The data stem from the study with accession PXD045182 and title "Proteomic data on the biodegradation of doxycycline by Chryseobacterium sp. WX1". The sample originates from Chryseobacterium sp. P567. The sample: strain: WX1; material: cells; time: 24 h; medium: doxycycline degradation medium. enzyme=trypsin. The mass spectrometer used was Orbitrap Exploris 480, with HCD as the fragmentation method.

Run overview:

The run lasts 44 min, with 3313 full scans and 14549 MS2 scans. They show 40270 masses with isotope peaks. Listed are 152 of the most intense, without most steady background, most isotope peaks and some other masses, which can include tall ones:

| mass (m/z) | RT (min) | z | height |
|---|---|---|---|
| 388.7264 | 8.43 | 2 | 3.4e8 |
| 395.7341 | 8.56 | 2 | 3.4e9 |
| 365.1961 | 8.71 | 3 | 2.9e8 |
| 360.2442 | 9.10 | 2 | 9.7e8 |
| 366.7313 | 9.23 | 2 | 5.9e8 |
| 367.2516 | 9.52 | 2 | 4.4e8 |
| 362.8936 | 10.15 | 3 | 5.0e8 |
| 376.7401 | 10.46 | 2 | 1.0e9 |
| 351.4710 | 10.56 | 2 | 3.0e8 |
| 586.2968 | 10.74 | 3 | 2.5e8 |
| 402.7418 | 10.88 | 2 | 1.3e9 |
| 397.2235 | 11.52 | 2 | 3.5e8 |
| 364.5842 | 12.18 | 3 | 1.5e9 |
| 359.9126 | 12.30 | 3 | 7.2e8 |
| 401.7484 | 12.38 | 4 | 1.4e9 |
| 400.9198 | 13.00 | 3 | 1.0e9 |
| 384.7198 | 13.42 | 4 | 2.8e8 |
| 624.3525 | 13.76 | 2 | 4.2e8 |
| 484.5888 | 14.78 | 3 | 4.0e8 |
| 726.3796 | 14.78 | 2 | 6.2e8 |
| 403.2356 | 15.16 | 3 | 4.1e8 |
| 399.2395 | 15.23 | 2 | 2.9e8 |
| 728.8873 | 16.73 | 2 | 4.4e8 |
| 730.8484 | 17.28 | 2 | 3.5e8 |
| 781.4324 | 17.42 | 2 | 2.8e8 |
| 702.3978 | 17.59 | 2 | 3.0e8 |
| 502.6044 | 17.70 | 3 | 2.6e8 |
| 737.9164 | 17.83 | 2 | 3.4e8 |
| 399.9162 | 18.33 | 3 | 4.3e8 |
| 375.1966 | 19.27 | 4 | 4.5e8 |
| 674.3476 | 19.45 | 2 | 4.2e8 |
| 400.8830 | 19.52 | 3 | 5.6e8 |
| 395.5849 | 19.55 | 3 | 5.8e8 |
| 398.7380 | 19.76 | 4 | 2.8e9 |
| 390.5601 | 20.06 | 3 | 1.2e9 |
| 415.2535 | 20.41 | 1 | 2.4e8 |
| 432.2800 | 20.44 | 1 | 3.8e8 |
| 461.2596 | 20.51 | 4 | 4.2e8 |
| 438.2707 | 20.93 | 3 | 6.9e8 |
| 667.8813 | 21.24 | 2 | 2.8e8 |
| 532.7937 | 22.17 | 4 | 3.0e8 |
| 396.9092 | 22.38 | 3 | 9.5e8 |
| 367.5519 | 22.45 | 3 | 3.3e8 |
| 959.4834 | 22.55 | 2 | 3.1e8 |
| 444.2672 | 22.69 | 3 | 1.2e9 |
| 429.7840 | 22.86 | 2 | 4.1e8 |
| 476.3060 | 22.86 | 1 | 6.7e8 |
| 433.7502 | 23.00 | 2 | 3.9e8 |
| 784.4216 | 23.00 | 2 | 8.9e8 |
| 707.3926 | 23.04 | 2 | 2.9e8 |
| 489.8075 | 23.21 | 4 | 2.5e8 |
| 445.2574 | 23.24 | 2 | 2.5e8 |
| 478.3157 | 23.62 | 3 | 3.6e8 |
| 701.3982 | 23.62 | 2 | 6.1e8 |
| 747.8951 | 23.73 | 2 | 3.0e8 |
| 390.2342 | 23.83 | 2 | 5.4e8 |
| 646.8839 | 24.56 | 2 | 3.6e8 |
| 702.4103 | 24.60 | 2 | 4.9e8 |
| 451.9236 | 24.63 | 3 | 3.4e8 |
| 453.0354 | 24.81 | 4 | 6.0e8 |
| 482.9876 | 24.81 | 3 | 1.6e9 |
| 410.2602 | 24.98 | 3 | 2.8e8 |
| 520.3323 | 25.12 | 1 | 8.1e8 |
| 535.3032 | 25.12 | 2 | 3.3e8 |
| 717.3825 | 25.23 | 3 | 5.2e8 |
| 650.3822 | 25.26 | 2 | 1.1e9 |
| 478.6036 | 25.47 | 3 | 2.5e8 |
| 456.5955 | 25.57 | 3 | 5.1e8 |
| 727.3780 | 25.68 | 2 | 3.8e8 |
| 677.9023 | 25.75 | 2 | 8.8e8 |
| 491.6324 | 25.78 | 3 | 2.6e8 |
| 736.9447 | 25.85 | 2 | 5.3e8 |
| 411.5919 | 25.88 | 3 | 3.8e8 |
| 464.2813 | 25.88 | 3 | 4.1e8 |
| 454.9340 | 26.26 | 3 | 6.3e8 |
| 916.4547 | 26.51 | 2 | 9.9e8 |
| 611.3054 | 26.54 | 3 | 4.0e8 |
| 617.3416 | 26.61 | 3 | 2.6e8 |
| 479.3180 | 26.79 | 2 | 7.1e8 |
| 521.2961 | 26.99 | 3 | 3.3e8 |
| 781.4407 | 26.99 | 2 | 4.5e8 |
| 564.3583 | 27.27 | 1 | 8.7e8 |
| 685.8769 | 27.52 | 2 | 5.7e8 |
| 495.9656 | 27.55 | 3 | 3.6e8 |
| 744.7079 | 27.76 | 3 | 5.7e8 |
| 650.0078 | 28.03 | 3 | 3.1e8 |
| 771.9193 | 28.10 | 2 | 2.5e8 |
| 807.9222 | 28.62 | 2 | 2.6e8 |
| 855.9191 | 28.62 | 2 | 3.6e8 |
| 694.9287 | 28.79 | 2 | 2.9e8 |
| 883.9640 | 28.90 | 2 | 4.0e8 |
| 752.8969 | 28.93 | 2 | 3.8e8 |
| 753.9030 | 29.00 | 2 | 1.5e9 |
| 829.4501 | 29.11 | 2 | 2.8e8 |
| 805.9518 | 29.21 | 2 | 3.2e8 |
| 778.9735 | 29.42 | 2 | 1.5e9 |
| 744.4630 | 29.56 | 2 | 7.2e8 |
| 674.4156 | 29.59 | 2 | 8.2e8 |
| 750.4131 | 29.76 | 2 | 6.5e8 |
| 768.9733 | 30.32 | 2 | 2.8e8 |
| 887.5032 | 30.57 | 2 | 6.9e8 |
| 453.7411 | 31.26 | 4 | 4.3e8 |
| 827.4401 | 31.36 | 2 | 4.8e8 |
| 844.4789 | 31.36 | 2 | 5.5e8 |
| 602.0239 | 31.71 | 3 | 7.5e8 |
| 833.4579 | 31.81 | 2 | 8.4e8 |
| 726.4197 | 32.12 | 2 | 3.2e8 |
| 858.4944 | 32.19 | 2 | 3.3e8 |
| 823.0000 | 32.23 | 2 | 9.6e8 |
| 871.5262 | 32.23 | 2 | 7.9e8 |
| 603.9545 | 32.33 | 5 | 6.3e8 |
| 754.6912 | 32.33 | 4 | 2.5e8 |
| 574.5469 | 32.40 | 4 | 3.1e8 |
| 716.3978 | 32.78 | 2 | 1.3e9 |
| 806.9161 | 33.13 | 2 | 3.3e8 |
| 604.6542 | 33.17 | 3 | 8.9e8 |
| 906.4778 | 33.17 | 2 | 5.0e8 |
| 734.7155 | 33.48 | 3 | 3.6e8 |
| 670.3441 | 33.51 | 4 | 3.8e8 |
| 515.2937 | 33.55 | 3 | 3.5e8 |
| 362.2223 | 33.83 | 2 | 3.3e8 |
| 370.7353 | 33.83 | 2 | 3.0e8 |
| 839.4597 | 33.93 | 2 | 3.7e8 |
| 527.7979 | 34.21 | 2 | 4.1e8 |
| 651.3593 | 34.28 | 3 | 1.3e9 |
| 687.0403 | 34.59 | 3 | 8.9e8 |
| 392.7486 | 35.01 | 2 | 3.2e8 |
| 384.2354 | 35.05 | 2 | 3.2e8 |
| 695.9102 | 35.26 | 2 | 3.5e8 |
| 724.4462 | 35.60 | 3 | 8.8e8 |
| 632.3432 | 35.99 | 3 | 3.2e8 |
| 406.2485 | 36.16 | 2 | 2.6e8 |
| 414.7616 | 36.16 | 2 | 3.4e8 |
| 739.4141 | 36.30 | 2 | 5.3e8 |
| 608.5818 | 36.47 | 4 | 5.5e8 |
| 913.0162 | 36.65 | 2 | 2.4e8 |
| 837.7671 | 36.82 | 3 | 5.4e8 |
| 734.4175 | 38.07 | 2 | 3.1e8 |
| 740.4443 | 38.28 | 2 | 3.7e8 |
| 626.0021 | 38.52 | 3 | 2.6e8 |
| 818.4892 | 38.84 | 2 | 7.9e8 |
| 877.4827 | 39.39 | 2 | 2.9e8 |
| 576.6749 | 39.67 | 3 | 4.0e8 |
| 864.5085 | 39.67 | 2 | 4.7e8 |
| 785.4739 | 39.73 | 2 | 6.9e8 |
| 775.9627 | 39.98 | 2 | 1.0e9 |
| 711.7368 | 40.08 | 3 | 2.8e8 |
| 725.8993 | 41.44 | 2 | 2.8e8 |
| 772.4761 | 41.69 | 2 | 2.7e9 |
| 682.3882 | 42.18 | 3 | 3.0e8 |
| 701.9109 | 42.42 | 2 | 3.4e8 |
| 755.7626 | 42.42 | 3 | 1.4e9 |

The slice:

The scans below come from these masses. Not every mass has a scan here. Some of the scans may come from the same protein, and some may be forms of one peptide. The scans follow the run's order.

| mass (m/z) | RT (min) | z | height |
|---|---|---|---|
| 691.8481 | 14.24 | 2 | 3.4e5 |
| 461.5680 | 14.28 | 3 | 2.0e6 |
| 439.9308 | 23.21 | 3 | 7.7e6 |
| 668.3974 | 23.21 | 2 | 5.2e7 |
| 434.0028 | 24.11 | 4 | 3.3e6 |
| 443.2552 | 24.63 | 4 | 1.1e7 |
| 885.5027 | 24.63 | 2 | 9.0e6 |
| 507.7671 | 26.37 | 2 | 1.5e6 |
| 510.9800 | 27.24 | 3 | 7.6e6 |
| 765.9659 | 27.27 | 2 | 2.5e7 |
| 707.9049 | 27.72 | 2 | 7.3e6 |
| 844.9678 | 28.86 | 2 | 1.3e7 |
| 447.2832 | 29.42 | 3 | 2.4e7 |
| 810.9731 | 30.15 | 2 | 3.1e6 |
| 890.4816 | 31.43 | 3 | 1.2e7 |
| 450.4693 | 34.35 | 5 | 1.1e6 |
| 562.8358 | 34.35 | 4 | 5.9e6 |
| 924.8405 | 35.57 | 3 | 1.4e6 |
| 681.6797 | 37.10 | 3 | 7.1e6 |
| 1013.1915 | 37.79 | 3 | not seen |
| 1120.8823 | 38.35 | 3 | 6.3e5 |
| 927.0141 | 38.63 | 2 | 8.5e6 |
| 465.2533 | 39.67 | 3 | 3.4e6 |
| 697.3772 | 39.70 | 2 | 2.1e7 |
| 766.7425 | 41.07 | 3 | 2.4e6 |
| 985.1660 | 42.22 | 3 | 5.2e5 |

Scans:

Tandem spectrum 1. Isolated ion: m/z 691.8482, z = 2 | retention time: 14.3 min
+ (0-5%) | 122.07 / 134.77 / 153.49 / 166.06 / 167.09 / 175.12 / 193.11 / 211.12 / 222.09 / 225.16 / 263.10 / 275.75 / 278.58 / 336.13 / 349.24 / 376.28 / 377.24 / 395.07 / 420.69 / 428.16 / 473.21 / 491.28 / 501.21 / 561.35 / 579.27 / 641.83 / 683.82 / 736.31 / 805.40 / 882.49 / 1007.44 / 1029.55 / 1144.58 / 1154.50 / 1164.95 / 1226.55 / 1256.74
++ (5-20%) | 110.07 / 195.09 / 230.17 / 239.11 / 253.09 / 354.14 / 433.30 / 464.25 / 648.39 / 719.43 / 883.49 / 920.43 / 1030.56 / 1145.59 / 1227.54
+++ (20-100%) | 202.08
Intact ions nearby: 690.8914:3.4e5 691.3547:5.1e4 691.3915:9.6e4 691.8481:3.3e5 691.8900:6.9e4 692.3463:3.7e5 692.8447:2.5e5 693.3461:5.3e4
Top candidate: THDFYASQGK(tmt)
Probability correct: 99%
Source protein: Phosphoenolpyruvate carboxylase (EG352_00260, A0AAD0YS08, Chryseobacterium indologenes)
Ions assigned:
110.07 imm. H
211.12 a2+
230.17 whole tag
239.11 b2+
336.13 b3-H2O+
354.14 b3+
376.28 y1+
433.30 y2+
473.21 a4+
501.21 b4+
561.35 y3+
648.39 y4+
719.43 y5+
882.49 y6+
1029.55 y7+
1030.56 y7+ iso1
1144.58 y8+

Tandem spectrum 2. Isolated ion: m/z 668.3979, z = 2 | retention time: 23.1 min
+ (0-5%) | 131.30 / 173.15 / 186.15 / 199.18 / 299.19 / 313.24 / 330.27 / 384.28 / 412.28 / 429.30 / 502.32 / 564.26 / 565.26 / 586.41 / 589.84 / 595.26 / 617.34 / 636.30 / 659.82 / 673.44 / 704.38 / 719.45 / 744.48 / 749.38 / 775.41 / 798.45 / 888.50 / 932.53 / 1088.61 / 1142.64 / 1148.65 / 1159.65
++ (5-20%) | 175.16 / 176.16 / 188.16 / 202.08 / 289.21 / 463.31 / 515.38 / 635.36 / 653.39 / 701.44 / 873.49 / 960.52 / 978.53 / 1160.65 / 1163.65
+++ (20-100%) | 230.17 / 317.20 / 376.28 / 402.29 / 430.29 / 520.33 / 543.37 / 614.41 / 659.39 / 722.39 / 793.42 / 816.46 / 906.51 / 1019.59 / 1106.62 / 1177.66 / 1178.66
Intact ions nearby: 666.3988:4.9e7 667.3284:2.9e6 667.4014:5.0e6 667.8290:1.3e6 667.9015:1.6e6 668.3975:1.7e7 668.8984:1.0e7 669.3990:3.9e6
Top candidate: (tmt)-SLIASDGSK(tmt)
Probability correct: 99%
Source protein: Glutamine cyclotransferase (EU348_03015, A0A411DII5, Chryseobacterium indologenes)
Ions assigned:
230.17 whole tag
289.21 a1+
317.20 b1+
376.28 y1+
402.29 a2+
412.28 b2-H2O+
430.29 b2+
463.31 y2+
502.32 y3-H2O+
515.38 a3+
520.33 y3+
543.37 b3+
586.41 a4+
614.41 b4+
617.34 y4-H2O+
635.36 y4+
659.39 prec-H2O++
673.44 a5+
701.44 b5+
704.38 y5-H2O+
722.39 y5+
775.41 y6-H2O+
793.42 y6+
798.45 b6-H2O+
816.46 b6+
873.49 b7+
888.50 y7-H2O+
906.51 y7+
932.53 a8+
960.52 b8+
1019.59 y8+

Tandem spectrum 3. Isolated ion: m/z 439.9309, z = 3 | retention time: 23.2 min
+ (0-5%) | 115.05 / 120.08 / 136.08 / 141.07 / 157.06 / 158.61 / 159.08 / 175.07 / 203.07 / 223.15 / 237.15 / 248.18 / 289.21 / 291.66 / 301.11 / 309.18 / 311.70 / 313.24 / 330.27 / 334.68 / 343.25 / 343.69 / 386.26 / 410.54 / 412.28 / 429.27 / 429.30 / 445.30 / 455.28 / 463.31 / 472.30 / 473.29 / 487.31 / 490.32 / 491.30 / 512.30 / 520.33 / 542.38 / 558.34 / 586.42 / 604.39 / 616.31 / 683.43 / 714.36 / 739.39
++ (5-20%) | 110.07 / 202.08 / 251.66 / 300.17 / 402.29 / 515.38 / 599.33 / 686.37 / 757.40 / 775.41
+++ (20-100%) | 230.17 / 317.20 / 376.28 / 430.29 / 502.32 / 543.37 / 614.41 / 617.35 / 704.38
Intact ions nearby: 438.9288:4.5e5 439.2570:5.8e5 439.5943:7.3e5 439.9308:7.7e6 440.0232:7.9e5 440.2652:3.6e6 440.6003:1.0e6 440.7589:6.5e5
Top candidate: unknown

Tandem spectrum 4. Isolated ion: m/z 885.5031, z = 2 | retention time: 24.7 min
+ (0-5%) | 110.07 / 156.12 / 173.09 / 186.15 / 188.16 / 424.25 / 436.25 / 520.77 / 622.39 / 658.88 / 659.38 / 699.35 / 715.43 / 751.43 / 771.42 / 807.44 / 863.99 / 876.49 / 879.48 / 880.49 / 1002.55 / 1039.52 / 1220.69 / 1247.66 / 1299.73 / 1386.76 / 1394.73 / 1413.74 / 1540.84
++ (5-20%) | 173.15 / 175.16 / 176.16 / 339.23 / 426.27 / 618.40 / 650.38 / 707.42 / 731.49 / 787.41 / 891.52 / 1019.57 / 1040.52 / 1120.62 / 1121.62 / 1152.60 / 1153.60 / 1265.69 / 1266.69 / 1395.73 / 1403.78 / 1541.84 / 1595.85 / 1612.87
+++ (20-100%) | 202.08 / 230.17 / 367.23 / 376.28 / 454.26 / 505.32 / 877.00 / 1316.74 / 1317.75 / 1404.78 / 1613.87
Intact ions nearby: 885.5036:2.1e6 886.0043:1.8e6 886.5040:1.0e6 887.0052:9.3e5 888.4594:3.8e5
Top candidate: (tmt)-HSPVTQC(cam)LIEK(tmt)
Probability correct: 99%
Source protein: Carbamoyl phosphate synthase large chain (carB, A0A411DKQ7, Chryseobacterium indologenes)
Ions assigned:
110.07 imm. H
230.17 whole tag
339.23 a1+
367.23 b1+
376.28 y1+
426.27 a2+
436.25 b2-H2O+
454.26 b2+
505.32 y2+
618.40 y3+
622.39 a4+
650.38 b4+
658.88 y9++
659.38 y9++ iso1
699.35 PVTQC(cam)L internal
731.49 y4+
751.43 b5+
876.49 prec-H2O++
879.48 b6+
880.49 b6+ iso1
891.52 y5+
1002.55 y6-NH3+
1019.57 y6+
1039.52 b7+
1040.52 b7+ iso1
1120.62 y7+
1152.60 b8+
1153.60 b8+ iso1
1265.69 b9+
1316.74 y9+
1386.76 y10-NH3+
1394.73 b10+
1403.78 y10+

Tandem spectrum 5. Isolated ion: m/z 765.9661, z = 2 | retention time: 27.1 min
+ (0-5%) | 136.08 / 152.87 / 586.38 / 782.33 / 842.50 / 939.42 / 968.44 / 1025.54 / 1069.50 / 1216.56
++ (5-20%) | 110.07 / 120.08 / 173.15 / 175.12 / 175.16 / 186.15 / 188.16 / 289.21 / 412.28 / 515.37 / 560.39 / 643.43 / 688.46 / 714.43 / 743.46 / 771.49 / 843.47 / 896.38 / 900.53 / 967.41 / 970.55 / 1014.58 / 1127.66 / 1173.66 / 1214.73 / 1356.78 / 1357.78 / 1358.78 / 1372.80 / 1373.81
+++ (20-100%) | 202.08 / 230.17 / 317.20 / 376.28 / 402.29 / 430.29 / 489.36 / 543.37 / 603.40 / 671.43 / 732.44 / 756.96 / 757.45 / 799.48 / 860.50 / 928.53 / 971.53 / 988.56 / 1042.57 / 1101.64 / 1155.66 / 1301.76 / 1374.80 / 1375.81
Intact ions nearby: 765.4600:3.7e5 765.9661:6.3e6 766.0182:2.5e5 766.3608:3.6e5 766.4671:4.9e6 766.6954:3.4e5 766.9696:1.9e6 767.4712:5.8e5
Top candidate: (tmt)-SLIQQENIK(tmt)
Probability correct: 99%
Source protein: Amino acid adenylation domain-containing protein (EU348_18460, A0A411DRQ5, Chryseobacterium indologenes)
Ions assigned:
230.17 whole tag
289.21 a1+
317.20 b1+
376.28 y1+
402.29 a2+
412.28 b2-H2O+
430.29 b2+
489.36 y2+
515.37 a3+
543.37 b3+
586.38 y3-NH3+
603.40 y3+
643.43 a4+
671.43 b4+
714.43 y4-H2O+
732.44 y4+
756.96 prec-H2O++
757.45 prec-NH3++
771.49 a5+
799.48 b5+
842.50 y5-H2O+
843.47 y5-NH3+
860.50 y5+
900.53 a6+
928.53 b6+
970.55 y6-H2O+
971.53 y6-NH3+
988.56 y6+
1014.58 a7+
1025.54 b7-NH3+
1042.57 b7+
1101.64 y7+
1127.66 a8+
1155.66 b8+
1214.73 y8+

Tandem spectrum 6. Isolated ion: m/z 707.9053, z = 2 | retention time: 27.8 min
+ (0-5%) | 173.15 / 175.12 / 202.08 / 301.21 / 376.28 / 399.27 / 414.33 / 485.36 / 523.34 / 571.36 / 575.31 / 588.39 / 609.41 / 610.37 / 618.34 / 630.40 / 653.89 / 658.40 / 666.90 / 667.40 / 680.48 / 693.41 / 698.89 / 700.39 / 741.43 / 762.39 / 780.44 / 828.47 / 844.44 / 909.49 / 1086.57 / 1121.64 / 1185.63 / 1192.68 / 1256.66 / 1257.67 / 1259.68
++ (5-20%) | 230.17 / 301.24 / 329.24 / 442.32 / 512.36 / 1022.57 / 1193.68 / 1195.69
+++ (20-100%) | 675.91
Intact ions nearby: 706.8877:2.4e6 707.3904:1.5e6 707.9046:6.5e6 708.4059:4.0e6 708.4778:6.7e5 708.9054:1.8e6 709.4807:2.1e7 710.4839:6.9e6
Top candidate: (tmt)-VIESM(ox)SFK(tmt)
Probability correct: 99%
Source protein: Carbamoyl phosphate synthase large chain (carB, A0A411DKQ7, Chryseobacterium indologenes)
Ions assigned:
230.17 whole tag
301.24 a1+
329.24 b1+
376.28 y1+
414.33 a2+
442.32 b2+
523.34 y2+
571.36 b3+
610.37 y3+
630.40 a4+
658.40 b4+
675.91 prec-CH4SO++
693.41 y4-CH4SO+
698.89 prec-H2O++
741.43 b5-CH4SO+
780.44 y5-CH4SO+
828.47 b6-CH4SO+
844.44 y5+
909.49 y6-CH4SO+
1022.57 y7-CH4SO+
1086.57 y7+

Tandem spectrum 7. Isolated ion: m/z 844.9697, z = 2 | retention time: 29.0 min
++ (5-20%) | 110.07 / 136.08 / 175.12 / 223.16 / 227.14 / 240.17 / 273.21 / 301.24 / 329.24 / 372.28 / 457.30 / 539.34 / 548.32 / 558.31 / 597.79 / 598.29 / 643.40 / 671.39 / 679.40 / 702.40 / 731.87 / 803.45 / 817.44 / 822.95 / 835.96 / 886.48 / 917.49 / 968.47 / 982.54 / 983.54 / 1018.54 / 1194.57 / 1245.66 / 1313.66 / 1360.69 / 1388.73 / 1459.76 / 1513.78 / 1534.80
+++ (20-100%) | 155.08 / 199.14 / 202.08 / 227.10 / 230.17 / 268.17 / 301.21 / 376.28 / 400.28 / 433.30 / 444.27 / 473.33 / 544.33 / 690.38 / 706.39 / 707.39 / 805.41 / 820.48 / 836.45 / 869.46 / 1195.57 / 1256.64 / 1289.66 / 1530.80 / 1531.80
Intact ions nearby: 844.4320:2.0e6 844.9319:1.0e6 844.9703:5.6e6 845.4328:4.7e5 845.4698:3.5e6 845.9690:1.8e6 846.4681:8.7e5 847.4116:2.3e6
Top candidate: (tmt)-VN(deam)NLTNTYYK(tmt)
Probability correct: 99%
Source protein: TonB-dependent receptor (EU348_04490, A0A411DJE1, Chryseobacterium indologenes)
Ions assigned:
136.08 imm. Y
230.17 whole tag
301.24 a1+
329.24 b1+
376.28 y1+
444.27 b2+
539.34 y2+
558.31 b3+
643.40 a4+
671.39 b4+
702.40 y3+
803.45 y4+
835.96 prec-H2O++
836.45 prec-NH3++
869.46 b6-NH3+
886.48 b6+
917.49 y5+
1018.54 y6+
1245.66 y8+
1313.66 b9+
1360.69 y9+

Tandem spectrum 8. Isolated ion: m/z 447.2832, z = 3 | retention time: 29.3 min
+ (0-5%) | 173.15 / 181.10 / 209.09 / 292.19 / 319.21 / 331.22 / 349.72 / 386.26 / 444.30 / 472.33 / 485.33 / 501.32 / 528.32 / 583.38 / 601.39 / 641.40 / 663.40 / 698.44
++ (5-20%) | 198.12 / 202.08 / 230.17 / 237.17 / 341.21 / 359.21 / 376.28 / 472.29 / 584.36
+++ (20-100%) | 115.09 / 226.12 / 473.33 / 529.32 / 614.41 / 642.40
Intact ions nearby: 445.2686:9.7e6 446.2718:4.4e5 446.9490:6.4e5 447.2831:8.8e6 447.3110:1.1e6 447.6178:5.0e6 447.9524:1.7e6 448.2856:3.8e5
Top candidate: (tmt)-ELGIPQPK(tmt)
Probability correct: 99%
Source protein: Carbamoyl phosphate synthase large chain (carB, A0A411DKQ7, Chryseobacterium indologenes)
Ions assigned:
198.12 PQ-CO internal
226.12 PQ internal
230.17 whole tag
237.17 y2++
331.22 a1+
341.21 y4-NH3++
349.72 y4++
359.21 b1+
376.28 y1+
444.30 a2+
472.29 b2+
473.33 y2+
501.32 a3+
529.32 b3+
583.38 y3-H2O+
584.36 y3-NH3+
601.39 y3+
614.41 a4+
642.40 b4+
698.44 y4+

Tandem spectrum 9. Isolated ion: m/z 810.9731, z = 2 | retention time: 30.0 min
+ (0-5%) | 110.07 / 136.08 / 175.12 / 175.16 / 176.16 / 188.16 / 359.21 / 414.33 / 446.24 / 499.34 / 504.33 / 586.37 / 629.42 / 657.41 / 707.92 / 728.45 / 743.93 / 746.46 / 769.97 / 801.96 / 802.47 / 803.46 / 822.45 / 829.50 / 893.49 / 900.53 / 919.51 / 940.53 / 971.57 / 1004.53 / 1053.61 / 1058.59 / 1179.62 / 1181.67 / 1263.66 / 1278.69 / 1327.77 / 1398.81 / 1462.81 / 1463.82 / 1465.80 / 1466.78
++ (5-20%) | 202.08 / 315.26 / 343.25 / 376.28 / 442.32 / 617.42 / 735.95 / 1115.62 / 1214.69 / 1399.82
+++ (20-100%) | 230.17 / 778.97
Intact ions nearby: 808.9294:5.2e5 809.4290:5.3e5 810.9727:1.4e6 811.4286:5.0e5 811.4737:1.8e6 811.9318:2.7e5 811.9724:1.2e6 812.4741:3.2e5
Top candidate: (tmt)-IVGSAAM(ox)ELQK(tmt)
Probability correct: 99%
Source protein: Beta-ketoadipyl-CoA thiolase (pcaF, A0A411DSJ6, Chryseobacterium indologenes)
Ions assigned:
230.17 whole tag
315.26 a1+
343.25 b1+
376.28 y1+
414.33 a2+
442.32 b2+
499.34 b3+
504.33 y2+
586.37 b4+
617.42 y3+
629.42 a5+
657.41 b5+
728.45 b6+
746.46 y4+
778.97 prec-CH4SO++
801.96 prec-H2O++
802.47 prec-NH3++
829.50 y5-CH4SO+
893.49 y5+
900.53 y6-CH4SO+
940.53 b8-CH4SO+
971.57 y7-CH4SO+
1004.53 b8+
1053.61 b9-CH4SO+
1115.62 y9-CH4SO+
1179.62 y9+
1181.67 b10-CH4SO+
1214.69 y10-CH4SO+
1278.69 y10+

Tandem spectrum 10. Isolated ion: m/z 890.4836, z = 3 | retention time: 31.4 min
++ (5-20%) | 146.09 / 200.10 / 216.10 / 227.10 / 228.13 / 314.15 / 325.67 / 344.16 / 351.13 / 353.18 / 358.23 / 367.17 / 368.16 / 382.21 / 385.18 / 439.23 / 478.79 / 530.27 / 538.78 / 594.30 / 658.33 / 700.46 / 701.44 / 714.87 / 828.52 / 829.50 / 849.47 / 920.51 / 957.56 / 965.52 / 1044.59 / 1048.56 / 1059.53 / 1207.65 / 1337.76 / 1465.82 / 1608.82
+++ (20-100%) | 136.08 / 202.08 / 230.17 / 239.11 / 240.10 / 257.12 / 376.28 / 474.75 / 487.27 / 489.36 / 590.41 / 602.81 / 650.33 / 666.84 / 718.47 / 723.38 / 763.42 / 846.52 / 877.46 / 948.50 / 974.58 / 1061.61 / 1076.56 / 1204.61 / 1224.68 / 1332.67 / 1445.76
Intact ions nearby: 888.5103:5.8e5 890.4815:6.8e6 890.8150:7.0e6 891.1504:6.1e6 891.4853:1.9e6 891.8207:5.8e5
Top candidate: (tmt)-QEYLNAQQQLYSQQQTLK(tmt)
Probability correct: 99%
Source protein: Efflux RND transporter periplasmic adaptor subunit (EU348_05145, A0A411DJS4, Chryseobacterium indologenes)
Ions assigned:
136.08 imm. Y
200.10 AQ internal
216.10 SQ internal
228.13 LN internal
230.17 whole tag
257.12 QQ internal
314.15 NAQ internal
344.16 SQQ internal
358.23 b1+
376.28 y1+
385.18 QQQ internal
478.79 y6-H2O++
487.27 b2+
489.36 y2+
590.41 y3+
650.33 b3+
700.46 y4-H2O+
701.44 y4-NH3+
718.47 y4+
763.42 b4+
828.52 y5-H2O+
829.50 y5-NH3+
846.52 y5+
877.46 b5+
920.51 a6+
948.50 b6+
957.56 y6-NH3+
974.58 y6+
1044.59 y7-NH3+
1048.56 a7+
1059.53 b7-NH3+
1061.61 y7+
1076.56 b7+
1204.61 b8+
1207.65 y8-NH3+
1224.68 y8+
1332.67 b9+
1337.76 y9+
1445.76 b10+
1465.82 y10+
1608.82 b11+

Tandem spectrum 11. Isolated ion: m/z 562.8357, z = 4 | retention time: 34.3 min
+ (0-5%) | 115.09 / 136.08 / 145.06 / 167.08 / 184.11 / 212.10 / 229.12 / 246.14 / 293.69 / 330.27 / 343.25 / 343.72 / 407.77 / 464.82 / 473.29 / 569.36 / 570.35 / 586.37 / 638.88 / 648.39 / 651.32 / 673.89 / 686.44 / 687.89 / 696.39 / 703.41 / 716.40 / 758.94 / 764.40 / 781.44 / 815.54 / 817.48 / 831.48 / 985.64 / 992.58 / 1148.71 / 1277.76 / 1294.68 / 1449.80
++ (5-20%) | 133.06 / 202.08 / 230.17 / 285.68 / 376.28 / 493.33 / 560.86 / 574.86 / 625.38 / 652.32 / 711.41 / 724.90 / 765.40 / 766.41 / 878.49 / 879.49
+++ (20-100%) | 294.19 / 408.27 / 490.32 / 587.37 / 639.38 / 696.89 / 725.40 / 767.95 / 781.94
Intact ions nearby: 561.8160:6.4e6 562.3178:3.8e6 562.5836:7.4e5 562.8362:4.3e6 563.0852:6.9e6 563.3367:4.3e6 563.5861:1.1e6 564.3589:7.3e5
Top candidate: (tmt)-LK(tmt)DLGYEN(deam)GLVPNK(tmt)
Probability correct: 98%
Source protein: Carbamoyl phosphate synthase large chain (carB, A0A411DKQ7, Chryseobacterium indologenes)
Ions assigned:
136.08 imm. Y
184.11 PN-CO internal
212.10 PN internal
229.12 DL internal
230.17 whole tag
285.68 y3-NH3++
294.19 y3++
343.25 b1+
343.72 y4++
376.28 y1+
408.27 b3++
464.82 b4++
473.29 y2-NH3+
490.32 y2+
493.33 b5++
569.36 y3-H2O+
570.35 y3-NH3+
574.86 b6++
587.37 y3+
639.38 b7++
686.44 y4+
687.89 b8-H2O++
696.89 b8++
716.40 b9-H2O++
725.40 b9++
781.94 b10++
815.54 b3+
831.48 b11++
985.64 b5+
1148.71 b6+
1277.76 b7+
1449.80 b9+

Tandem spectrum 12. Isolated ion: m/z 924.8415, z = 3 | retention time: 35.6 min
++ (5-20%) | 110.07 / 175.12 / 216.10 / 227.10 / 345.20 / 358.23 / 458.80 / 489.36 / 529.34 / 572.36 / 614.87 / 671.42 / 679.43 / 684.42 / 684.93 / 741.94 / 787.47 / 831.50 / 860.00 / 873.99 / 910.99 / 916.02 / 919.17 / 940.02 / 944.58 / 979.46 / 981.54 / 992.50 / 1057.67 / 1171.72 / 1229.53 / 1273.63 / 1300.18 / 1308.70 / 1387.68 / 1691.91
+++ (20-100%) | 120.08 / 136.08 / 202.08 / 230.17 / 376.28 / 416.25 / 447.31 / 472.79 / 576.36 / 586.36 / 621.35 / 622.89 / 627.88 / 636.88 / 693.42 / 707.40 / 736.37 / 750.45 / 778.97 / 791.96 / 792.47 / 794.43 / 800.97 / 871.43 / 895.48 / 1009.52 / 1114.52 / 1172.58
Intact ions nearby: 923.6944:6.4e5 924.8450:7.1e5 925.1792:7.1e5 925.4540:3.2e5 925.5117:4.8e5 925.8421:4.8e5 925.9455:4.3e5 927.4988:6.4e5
Top candidate: (tmt)-DK(tmt)EILNTLNTYNTSMEAK(tmt)
Probability correct: 99%
Source protein: Glutamine cyclotransferase (EU348_03015, A0A411DII5, Chryseobacterium indologenes)
Ions assigned:
136.08 imm. Y
216.10 NT internal
230.17 whole tag
345.20 b1+
376.28 y1+
416.25 b3++
447.31 y2+
472.79 b4++
529.34 b5++
576.36 y3+
586.36 b6++
627.88 b7-H2O++
636.88 b7++
684.42 b8-H2O++
684.93 b8-H2O++ iso1
693.42 b8++
707.40 y4+
741.94 b9-NH3++
750.45 b9++
791.96 b10-H2O++
792.47 b10-H2O++ iso1
794.43 y5+
800.97 b10++
831.50 b3+
873.99 b11-NH3++
895.48 y6+
919.17 prec-NH3+++
944.58 b4+
981.54 b13-NH3++
992.50 y7-NH3+
1009.52 y7+
1057.67 b5+
1171.72 b6+
1172.58 y8+
1273.63 y9+
1387.68 y10+

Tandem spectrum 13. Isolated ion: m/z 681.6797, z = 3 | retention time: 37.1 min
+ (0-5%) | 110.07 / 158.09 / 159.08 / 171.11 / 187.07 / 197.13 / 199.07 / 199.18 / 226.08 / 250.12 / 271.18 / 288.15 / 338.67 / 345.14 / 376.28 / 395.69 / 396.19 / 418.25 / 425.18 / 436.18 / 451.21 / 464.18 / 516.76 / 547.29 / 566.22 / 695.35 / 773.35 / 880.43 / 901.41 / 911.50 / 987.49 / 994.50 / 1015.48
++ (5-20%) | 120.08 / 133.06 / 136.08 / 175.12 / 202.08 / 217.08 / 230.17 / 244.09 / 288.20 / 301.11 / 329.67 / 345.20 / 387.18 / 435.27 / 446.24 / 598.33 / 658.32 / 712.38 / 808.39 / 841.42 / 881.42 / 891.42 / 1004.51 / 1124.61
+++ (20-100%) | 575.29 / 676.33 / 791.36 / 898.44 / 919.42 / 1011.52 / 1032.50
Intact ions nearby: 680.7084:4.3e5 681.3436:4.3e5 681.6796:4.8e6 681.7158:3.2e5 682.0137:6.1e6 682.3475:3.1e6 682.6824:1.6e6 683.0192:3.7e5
Top candidate: (tmt)-DTETDQLIGENYFLR
Probability correct: 99%
Source protein: RagB/SusD family nutrient uptake outer membrane protein (EU348_08335, A0A411DLF7, Chryseobacterium indologenes)
Ions assigned:
120.08 imm. F
136.08 imm. Y
158.09 y1-NH3+
159.08 GE-CO internal
171.11 IG internal
175.12 y1+
187.07 GE internal
199.07 TD-H2O internal
217.08 TD internal
230.17 whole tag
244.09 DQ internal
271.18 y2-NH3+
288.20 y2+
301.11 GEN internal
345.14 TDQ internal
345.20 b1+
418.25 a2+
425.18 NYF internal
435.27 y3+
446.24 b2+
464.18 GENY internal
547.29 a3+
575.29 b3+
598.33 y4+
658.32 b4-H2O+
676.33 b4+
695.35 y5-NH3+
712.38 y5+
773.35 b5-H2O+
791.36 b5+
841.42 y6+
880.43 y7-H2O+
881.42 y7-NH3+
891.42 a6+
898.44 y7+
901.41 b6-H2O+
919.42 b6+
994.50 y8-NH3+
1004.51 a7+
1011.52 y8+
1015.48 b7-NH3+
1032.50 b7+
1124.61 y9+

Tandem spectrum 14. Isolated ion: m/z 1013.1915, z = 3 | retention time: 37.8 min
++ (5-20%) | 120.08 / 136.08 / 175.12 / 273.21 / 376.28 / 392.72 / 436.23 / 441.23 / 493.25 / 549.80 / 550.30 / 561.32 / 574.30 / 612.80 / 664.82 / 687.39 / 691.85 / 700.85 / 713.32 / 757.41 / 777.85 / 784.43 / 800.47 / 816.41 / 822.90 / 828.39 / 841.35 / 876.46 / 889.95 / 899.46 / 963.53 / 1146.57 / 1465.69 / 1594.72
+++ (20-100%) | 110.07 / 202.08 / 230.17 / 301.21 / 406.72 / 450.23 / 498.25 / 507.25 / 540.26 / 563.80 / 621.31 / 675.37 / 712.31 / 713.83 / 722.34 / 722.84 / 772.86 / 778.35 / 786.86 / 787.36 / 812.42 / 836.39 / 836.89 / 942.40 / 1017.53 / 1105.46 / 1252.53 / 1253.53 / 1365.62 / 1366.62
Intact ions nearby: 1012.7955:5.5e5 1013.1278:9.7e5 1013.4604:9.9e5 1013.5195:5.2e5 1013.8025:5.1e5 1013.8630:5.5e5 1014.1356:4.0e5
Top candidate: (tmt)-QTDLIYHSGSSVNFIEPYSYMK(tmt)
Probability correct: 85%
Alternatives: anything else, probability 15%
Source protein: Amino acid adenylation domain-containing protein (EU348_18460, A0A411DRQ5, Chryseobacterium indologenes)
Ions assigned:
110.07 imm. H
120.08 imm. F
136.08 imm. Y
230.17 whole tag
376.28 y1+
574.30 b3+
687.39 b4+
700.85 b11-H2O++
757.41 y4+
800.47 b5+
816.41 b13++
889.95 b14++
963.53 b6+
1017.53 y6+
1146.57 y7+

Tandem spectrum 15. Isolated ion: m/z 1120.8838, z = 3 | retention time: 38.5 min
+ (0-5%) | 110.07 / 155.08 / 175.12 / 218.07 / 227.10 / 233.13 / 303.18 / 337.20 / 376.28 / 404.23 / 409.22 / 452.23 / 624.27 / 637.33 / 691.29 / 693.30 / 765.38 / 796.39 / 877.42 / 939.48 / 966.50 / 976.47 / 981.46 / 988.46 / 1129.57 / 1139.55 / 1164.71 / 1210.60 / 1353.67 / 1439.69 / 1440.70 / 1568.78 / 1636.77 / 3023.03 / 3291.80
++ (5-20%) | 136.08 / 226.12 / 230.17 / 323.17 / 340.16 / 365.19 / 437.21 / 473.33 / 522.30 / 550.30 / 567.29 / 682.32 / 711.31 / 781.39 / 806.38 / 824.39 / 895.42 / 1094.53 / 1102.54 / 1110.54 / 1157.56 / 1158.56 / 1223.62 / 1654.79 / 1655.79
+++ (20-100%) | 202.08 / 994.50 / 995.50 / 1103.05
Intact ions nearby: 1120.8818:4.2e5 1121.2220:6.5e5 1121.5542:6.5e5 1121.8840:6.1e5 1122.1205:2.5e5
Top candidate: AGVHSGDSIAVYPPQNISQSEIDTLVDYTQR
Probability correct: 99%
Source protein: Carbamoyl phosphate synthase large chain (carB, A0A411DKQ7, Chryseobacterium indologenes)
Ions assigned:
110.07 imm. H
136.08 imm. Y
175.12 y1+
226.12 PQ internal
303.18 y2+
323.17 PPQ internal
337.20 a4+
340.16 PQN internal
365.19 b4+
404.23 y3+
437.21 PPQN internal
452.23 b5+
550.30 PPQNI internal
567.29 y4+
624.27 b7+
637.33 PPQNIS internal
682.32 y5+
693.30 b8-H2O+
711.31 b8+
781.39 y6+
796.39 a9+
806.38 b9-H2O+
824.39 b9+
877.42 b10-H2O+
895.42 b10+
966.50 a11+
976.47 b11-H2O+
994.50 b11+
995.50 y8+
1102.54 y19++
1103.05 y19++ iso1
1110.54 y9+
1129.57 a12+
1139.55 b12-H2O+
1157.56 b12+
1158.56 b12+ iso1
1223.62 y10+
1439.69 y12+
1440.70 y12+ iso1
1636.77 y14-H2O+
1654.79 y14+
1655.79 y14+ iso1

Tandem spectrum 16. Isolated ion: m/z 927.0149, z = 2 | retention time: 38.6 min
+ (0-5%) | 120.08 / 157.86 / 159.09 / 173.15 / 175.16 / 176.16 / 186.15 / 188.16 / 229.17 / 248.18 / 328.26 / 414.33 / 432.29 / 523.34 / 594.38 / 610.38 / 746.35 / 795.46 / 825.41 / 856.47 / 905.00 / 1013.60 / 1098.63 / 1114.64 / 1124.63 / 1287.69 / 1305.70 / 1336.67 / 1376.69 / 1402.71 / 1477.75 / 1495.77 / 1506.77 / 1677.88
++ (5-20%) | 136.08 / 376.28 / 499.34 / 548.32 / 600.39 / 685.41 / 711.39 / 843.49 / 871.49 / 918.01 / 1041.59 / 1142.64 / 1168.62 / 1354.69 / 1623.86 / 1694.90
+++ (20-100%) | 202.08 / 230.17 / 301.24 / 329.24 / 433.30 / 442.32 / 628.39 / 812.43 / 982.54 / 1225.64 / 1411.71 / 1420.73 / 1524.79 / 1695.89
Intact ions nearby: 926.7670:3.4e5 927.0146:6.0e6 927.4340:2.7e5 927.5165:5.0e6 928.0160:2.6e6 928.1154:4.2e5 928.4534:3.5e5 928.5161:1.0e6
Top candidate: (tmt)-VLGEGWGLTYDGK(tmt)
Probability correct: 99%
Source protein: Glutamine cyclotransferase (EU348_03015, A0A411DII5, Chryseobacterium indologenes)
Ions assigned:
136.08 imm. Y
159.09 imm. W
230.17 whole tag
301.24 a1+
329.24 b1+
376.28 y1+
414.33 a2+
433.30 y2+
442.32 b2+
499.34 b3+
548.32 y3+
600.39 a4+
610.38 b4-H2O+
628.39 b4+
685.41 b5+
711.39 y4+
812.43 y5+
843.49 a6+
871.49 b6+
918.01 prec-H2O++
982.54 y7+
1013.60 a8+
1041.59 b8+
1114.64 a9+
1124.63 b9-H2O+
1142.64 b9+
1168.62 y8+
1225.64 y9+
1287.69 b10-H2O+
1305.70 b10+
1336.67 y10-H2O+
1354.69 y10+
1402.71 b11-H2O+
1411.71 y11+
1420.73 b11+
1477.75 b12+
1506.77 y12-H2O+
1524.79 y12+

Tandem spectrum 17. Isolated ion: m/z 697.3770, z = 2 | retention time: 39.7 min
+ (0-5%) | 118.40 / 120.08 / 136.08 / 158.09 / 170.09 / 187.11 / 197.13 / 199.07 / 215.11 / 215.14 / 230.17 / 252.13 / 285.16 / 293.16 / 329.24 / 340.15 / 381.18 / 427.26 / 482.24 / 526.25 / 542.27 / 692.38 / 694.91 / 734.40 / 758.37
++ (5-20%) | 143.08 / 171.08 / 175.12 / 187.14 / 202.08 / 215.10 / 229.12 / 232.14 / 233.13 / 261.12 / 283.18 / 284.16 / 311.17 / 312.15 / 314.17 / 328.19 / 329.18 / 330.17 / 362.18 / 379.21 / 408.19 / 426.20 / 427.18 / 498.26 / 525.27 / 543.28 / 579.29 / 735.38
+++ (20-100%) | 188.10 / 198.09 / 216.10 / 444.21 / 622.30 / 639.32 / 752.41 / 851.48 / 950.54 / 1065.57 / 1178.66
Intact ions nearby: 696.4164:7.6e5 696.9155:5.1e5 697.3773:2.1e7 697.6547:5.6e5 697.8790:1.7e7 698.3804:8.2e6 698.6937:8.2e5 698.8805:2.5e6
Top candidate: NTLDVVLPYFGR
Probability correct: 99%
Source protein: DUF4251 domain-containing protein (EU348_13425, A0A411DP49, Chryseobacterium indologenes)
Ions assigned:
120.08 imm. F
136.08 imm. Y
158.09 y1-NH3+
175.12 y1+
187.11 DV-CO internal
187.14 TL-CO internal
188.10 a2+
197.13 TL-H2O internal
198.09 b2-H2O+
199.07 b2-NH3+
215.10 DV internal
215.11 y2-NH3+
215.14 TL internal
216.10 b2+
229.12 LD internal
232.14 y2+
233.13 PY-CO internal
261.12 PY internal
311.17 b3-H2O+
312.15 b3-NH3+
314.17 DVV internal
328.19 LDV internal
329.18 b3+
330.17 TLD internal
362.18 y3-NH3+
379.21 y3+
408.19 PYF internal
426.20 b4-H2O+
427.18 b4-NH3+
427.26 LDVV internal
444.21 b4+
525.27 b5-H2O+
526.25 b5-NH3+
542.27 y4+
543.28 b5+
622.30 y5-NH3+
639.32 y5+
735.38 y6-NH3+
752.41 y6+
851.48 y7+
950.54 y8+
1065.57 y9+
1178.66 y10+

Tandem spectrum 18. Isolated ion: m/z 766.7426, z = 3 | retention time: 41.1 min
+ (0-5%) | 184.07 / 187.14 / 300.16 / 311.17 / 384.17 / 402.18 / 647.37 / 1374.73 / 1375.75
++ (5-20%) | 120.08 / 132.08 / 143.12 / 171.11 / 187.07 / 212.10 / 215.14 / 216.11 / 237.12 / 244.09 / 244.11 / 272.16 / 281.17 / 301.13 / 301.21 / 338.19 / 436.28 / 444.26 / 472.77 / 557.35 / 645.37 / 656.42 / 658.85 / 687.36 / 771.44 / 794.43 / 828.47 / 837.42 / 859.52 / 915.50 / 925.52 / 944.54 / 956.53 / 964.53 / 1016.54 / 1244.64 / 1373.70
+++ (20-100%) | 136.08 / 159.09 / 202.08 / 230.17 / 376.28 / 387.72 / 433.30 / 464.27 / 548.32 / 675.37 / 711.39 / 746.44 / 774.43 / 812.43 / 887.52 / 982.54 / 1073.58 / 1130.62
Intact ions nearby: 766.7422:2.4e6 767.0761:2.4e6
Relative to scan 16, this peptide measures about 445.19 Da heavier. Recurring here: that scan's y1+, y2+, y3+, y4+, y5+ and y7+. Moved by the same mass: scan 16's b1+ to 774.43 (b5+ here), b2+ to 887.52 (b6+ here), b3+ to 944.54 (b7+ here), b4+ to 1073.58 (b8+ here).
Top candidate: (tmt)-AYPNVLGEGWGLTYDGK(tmt)
Probability correct: 99%
Source protein: Glutamine cyclotransferase (EU348_03015, A0A411DII5, Chryseobacterium indologenes)
Ions assigned:
136.08 imm. Y
143.12 LG-CO internal
159.09 imm. W
171.11 LG internal
187.07 GE internal
187.14 LT-CO internal
212.10 PN internal
215.14 LT internal
216.11 GW-CO internal
230.17 whole tag
244.09 GEG internal
244.11 GW internal
272.16 GLT internal
300.16 LGE internal
301.13 GWG internal
301.21 b1+
311.17 PNV internal
376.28 y1+
433.30 y2+
436.28 a2+
464.27 b2+
548.32 y3+
647.37 a4+
675.37 b4+
711.39 y4+
746.44 a5+
774.43 b5+
794.43 y5-H2O+
812.43 y5+
859.52 a6+
887.52 b6+
925.52 y6+
944.54 b7+
964.53 y7-H2O+
982.54 y7+
1073.58 b8+
1373.70 b11+

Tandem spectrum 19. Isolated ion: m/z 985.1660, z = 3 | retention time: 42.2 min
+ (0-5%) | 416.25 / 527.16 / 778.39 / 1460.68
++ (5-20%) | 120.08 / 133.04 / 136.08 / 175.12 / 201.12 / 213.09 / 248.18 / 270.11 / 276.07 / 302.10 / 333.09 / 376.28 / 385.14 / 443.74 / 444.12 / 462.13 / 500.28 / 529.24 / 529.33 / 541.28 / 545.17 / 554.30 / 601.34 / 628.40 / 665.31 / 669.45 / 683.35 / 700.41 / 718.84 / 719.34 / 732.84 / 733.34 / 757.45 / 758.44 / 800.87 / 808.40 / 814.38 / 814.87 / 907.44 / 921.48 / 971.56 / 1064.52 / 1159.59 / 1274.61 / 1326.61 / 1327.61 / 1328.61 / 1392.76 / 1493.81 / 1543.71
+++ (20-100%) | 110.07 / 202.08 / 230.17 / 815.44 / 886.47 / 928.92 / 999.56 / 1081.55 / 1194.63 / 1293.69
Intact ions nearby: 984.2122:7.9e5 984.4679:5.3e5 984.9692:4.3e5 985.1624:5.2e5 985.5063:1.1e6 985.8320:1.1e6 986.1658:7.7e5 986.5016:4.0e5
Top candidate: (tmt)-EIEVDAIC(cam)DGETVVIPGIMEHIER
Probability correct: 99%
Source protein: Carbamoyl phosphate synthase large chain (carB, A0A411DKQ7, Chryseobacterium indologenes)
Ions assigned:
110.07 imm. H
133.04 imm. C(cam)
175.12 y1+
201.12 TV internal
230.17 whole tag
276.07 C(cam)D internal
302.10 DGE internal
333.09 C(cam)DG internal
462.13 C(cam)DGE internal
541.28 y9++
554.30 y4+
601.34 b3+
665.31 PGIMEH internal
683.35 y5+
700.41 b4+
815.44 b5+
886.47 b6+
971.56 a7+
999.56 b7+
1064.52 y9-NH3+
1081.55 y9+
1159.59 b8+
1194.63 y10+
1274.61 b9+
1293.69 y11+
1392.76 y12+
1460.68 b11+
1493.81 y13+
1543.71 b12-H2O+

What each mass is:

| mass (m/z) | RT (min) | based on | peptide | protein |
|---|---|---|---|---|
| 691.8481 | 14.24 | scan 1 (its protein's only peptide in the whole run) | THDFYASQGK(tmt) | Phosphoenolpyruvate carboxylase (A0AAD0YS08) (rests on one peptide) |
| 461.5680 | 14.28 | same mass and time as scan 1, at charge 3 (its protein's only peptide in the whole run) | THDFYASQGK(tmt) | Phosphoenolpyruvate carboxylase (A0AAD0YS08) (rests on one peptide) |
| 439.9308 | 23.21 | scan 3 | unknown | - |
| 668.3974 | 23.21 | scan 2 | (tmt)-SLIASDGSK(tmt) | Glutamine cyclotransferase (A0A411DII5) |
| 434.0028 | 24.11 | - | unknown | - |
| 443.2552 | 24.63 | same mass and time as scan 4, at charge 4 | (tmt)-HSPVTQC(cam)LIEK(tmt) | carB |
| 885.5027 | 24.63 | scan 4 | (tmt)-HSPVTQC(cam)LIEK(tmt) | carB |
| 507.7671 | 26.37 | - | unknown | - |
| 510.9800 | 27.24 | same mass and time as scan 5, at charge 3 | (tmt)-SLIQQENIK(tmt) | Amino acid adenylation domain-containing protein (A0A411DRQ5) |
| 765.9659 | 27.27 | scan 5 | (tmt)-SLIQQENIK(tmt) | Amino acid adenylation domain-containing protein (A0A411DRQ5) |
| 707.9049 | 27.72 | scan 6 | (tmt)-VIESM(ox)SFK(tmt) | carB |
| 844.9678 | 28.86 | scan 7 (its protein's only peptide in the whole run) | (tmt)-VN(deam)NLTNTYYK(tmt) | TonB-dependent receptor (A0A411DJE1) (rests on one peptide) |
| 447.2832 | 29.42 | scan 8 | (tmt)-ELGIPQPK(tmt) | carB |
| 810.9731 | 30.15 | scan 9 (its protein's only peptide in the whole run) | (tmt)-IVGSAAM(ox)ELQK(tmt) | pcaF (rests on one peptide) |
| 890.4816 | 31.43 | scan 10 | (tmt)-QEYLNAQQQLYSQQQTLK(tmt) | Efflux RND transporter periplasmic adaptor subunit (A0A411DJS4) |
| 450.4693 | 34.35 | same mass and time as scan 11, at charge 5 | (tmt)-LK(tmt)DLGYEN(deam)GLVPNK(tmt) | carB |
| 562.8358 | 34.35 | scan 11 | (tmt)-LK(tmt)DLGYEN(deam)GLVPNK(tmt) | carB |
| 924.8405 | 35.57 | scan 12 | (tmt)-DK(tmt)EILNTLNTYNTSMEAK(tmt) | Glutamine cyclotransferase (A0A411DII5) |
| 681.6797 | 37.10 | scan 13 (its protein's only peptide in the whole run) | (tmt)-DTETDQLIGENYFLR | RagB/SusD family nutrient uptake outer membrane protein (A0A411DLF7) (rests on one peptide) |
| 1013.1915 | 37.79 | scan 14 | (tmt)-QTDLIYHSGSSVNFIEPYSYMK(tmt) | Amino acid adenylation domain-containing protein (A0A411DRQ5) |
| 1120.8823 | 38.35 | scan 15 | AGVHSGDSIAVYPPQNISQSEIDTLVDYTQR | carB |
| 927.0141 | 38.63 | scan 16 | (tmt)-VLGEGWGLTYDGK(tmt) | Glutamine cyclotransferase (A0A411DII5) |
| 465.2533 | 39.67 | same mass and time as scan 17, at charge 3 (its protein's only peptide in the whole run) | NTLDVVLPYFGR | DUF4251 domain-containing protein (A0A411DP49) (rests on one peptide) |
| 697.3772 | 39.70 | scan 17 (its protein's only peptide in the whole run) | NTLDVVLPYFGR | DUF4251 domain-containing protein (A0A411DP49) (rests on one peptide) |
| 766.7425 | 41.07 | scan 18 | (tmt)-AYPNVLGEGWGLTYDGK(tmt) | Glutamine cyclotransferase (A0A411DII5) |
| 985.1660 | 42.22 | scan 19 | (tmt)-EIEVDAIC(cam)DGETVVIPGIMEHIER | carB |

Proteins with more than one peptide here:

- Scans 2, 12, 16 and 18: 4 peptides of Glutamine cyclotransferase (EU348_03015, A0A411DII5, Chryseobacterium indologenes). These scans cover residues 21-38 and 209-234 of its 340 residues.
- Scans 4, 6, 8, 11, 15 and 19: 6 peptides of Carbamoyl phosphate synthase large chain (carB, A0A411DKQ7, Chryseobacterium indologenes). These scans cover residues 197-207, 677-684, 753-807, 866-879 and 1048-1055 of its 1059 residues.
- Scans 5 and 14: 2 peptides of Amino acid adenylation domain-containing protein (EU348_18460, A0A411DRQ5, Chryseobacterium indologenes). These scans cover residues 453-461 and 751-772 of its 1035 residues.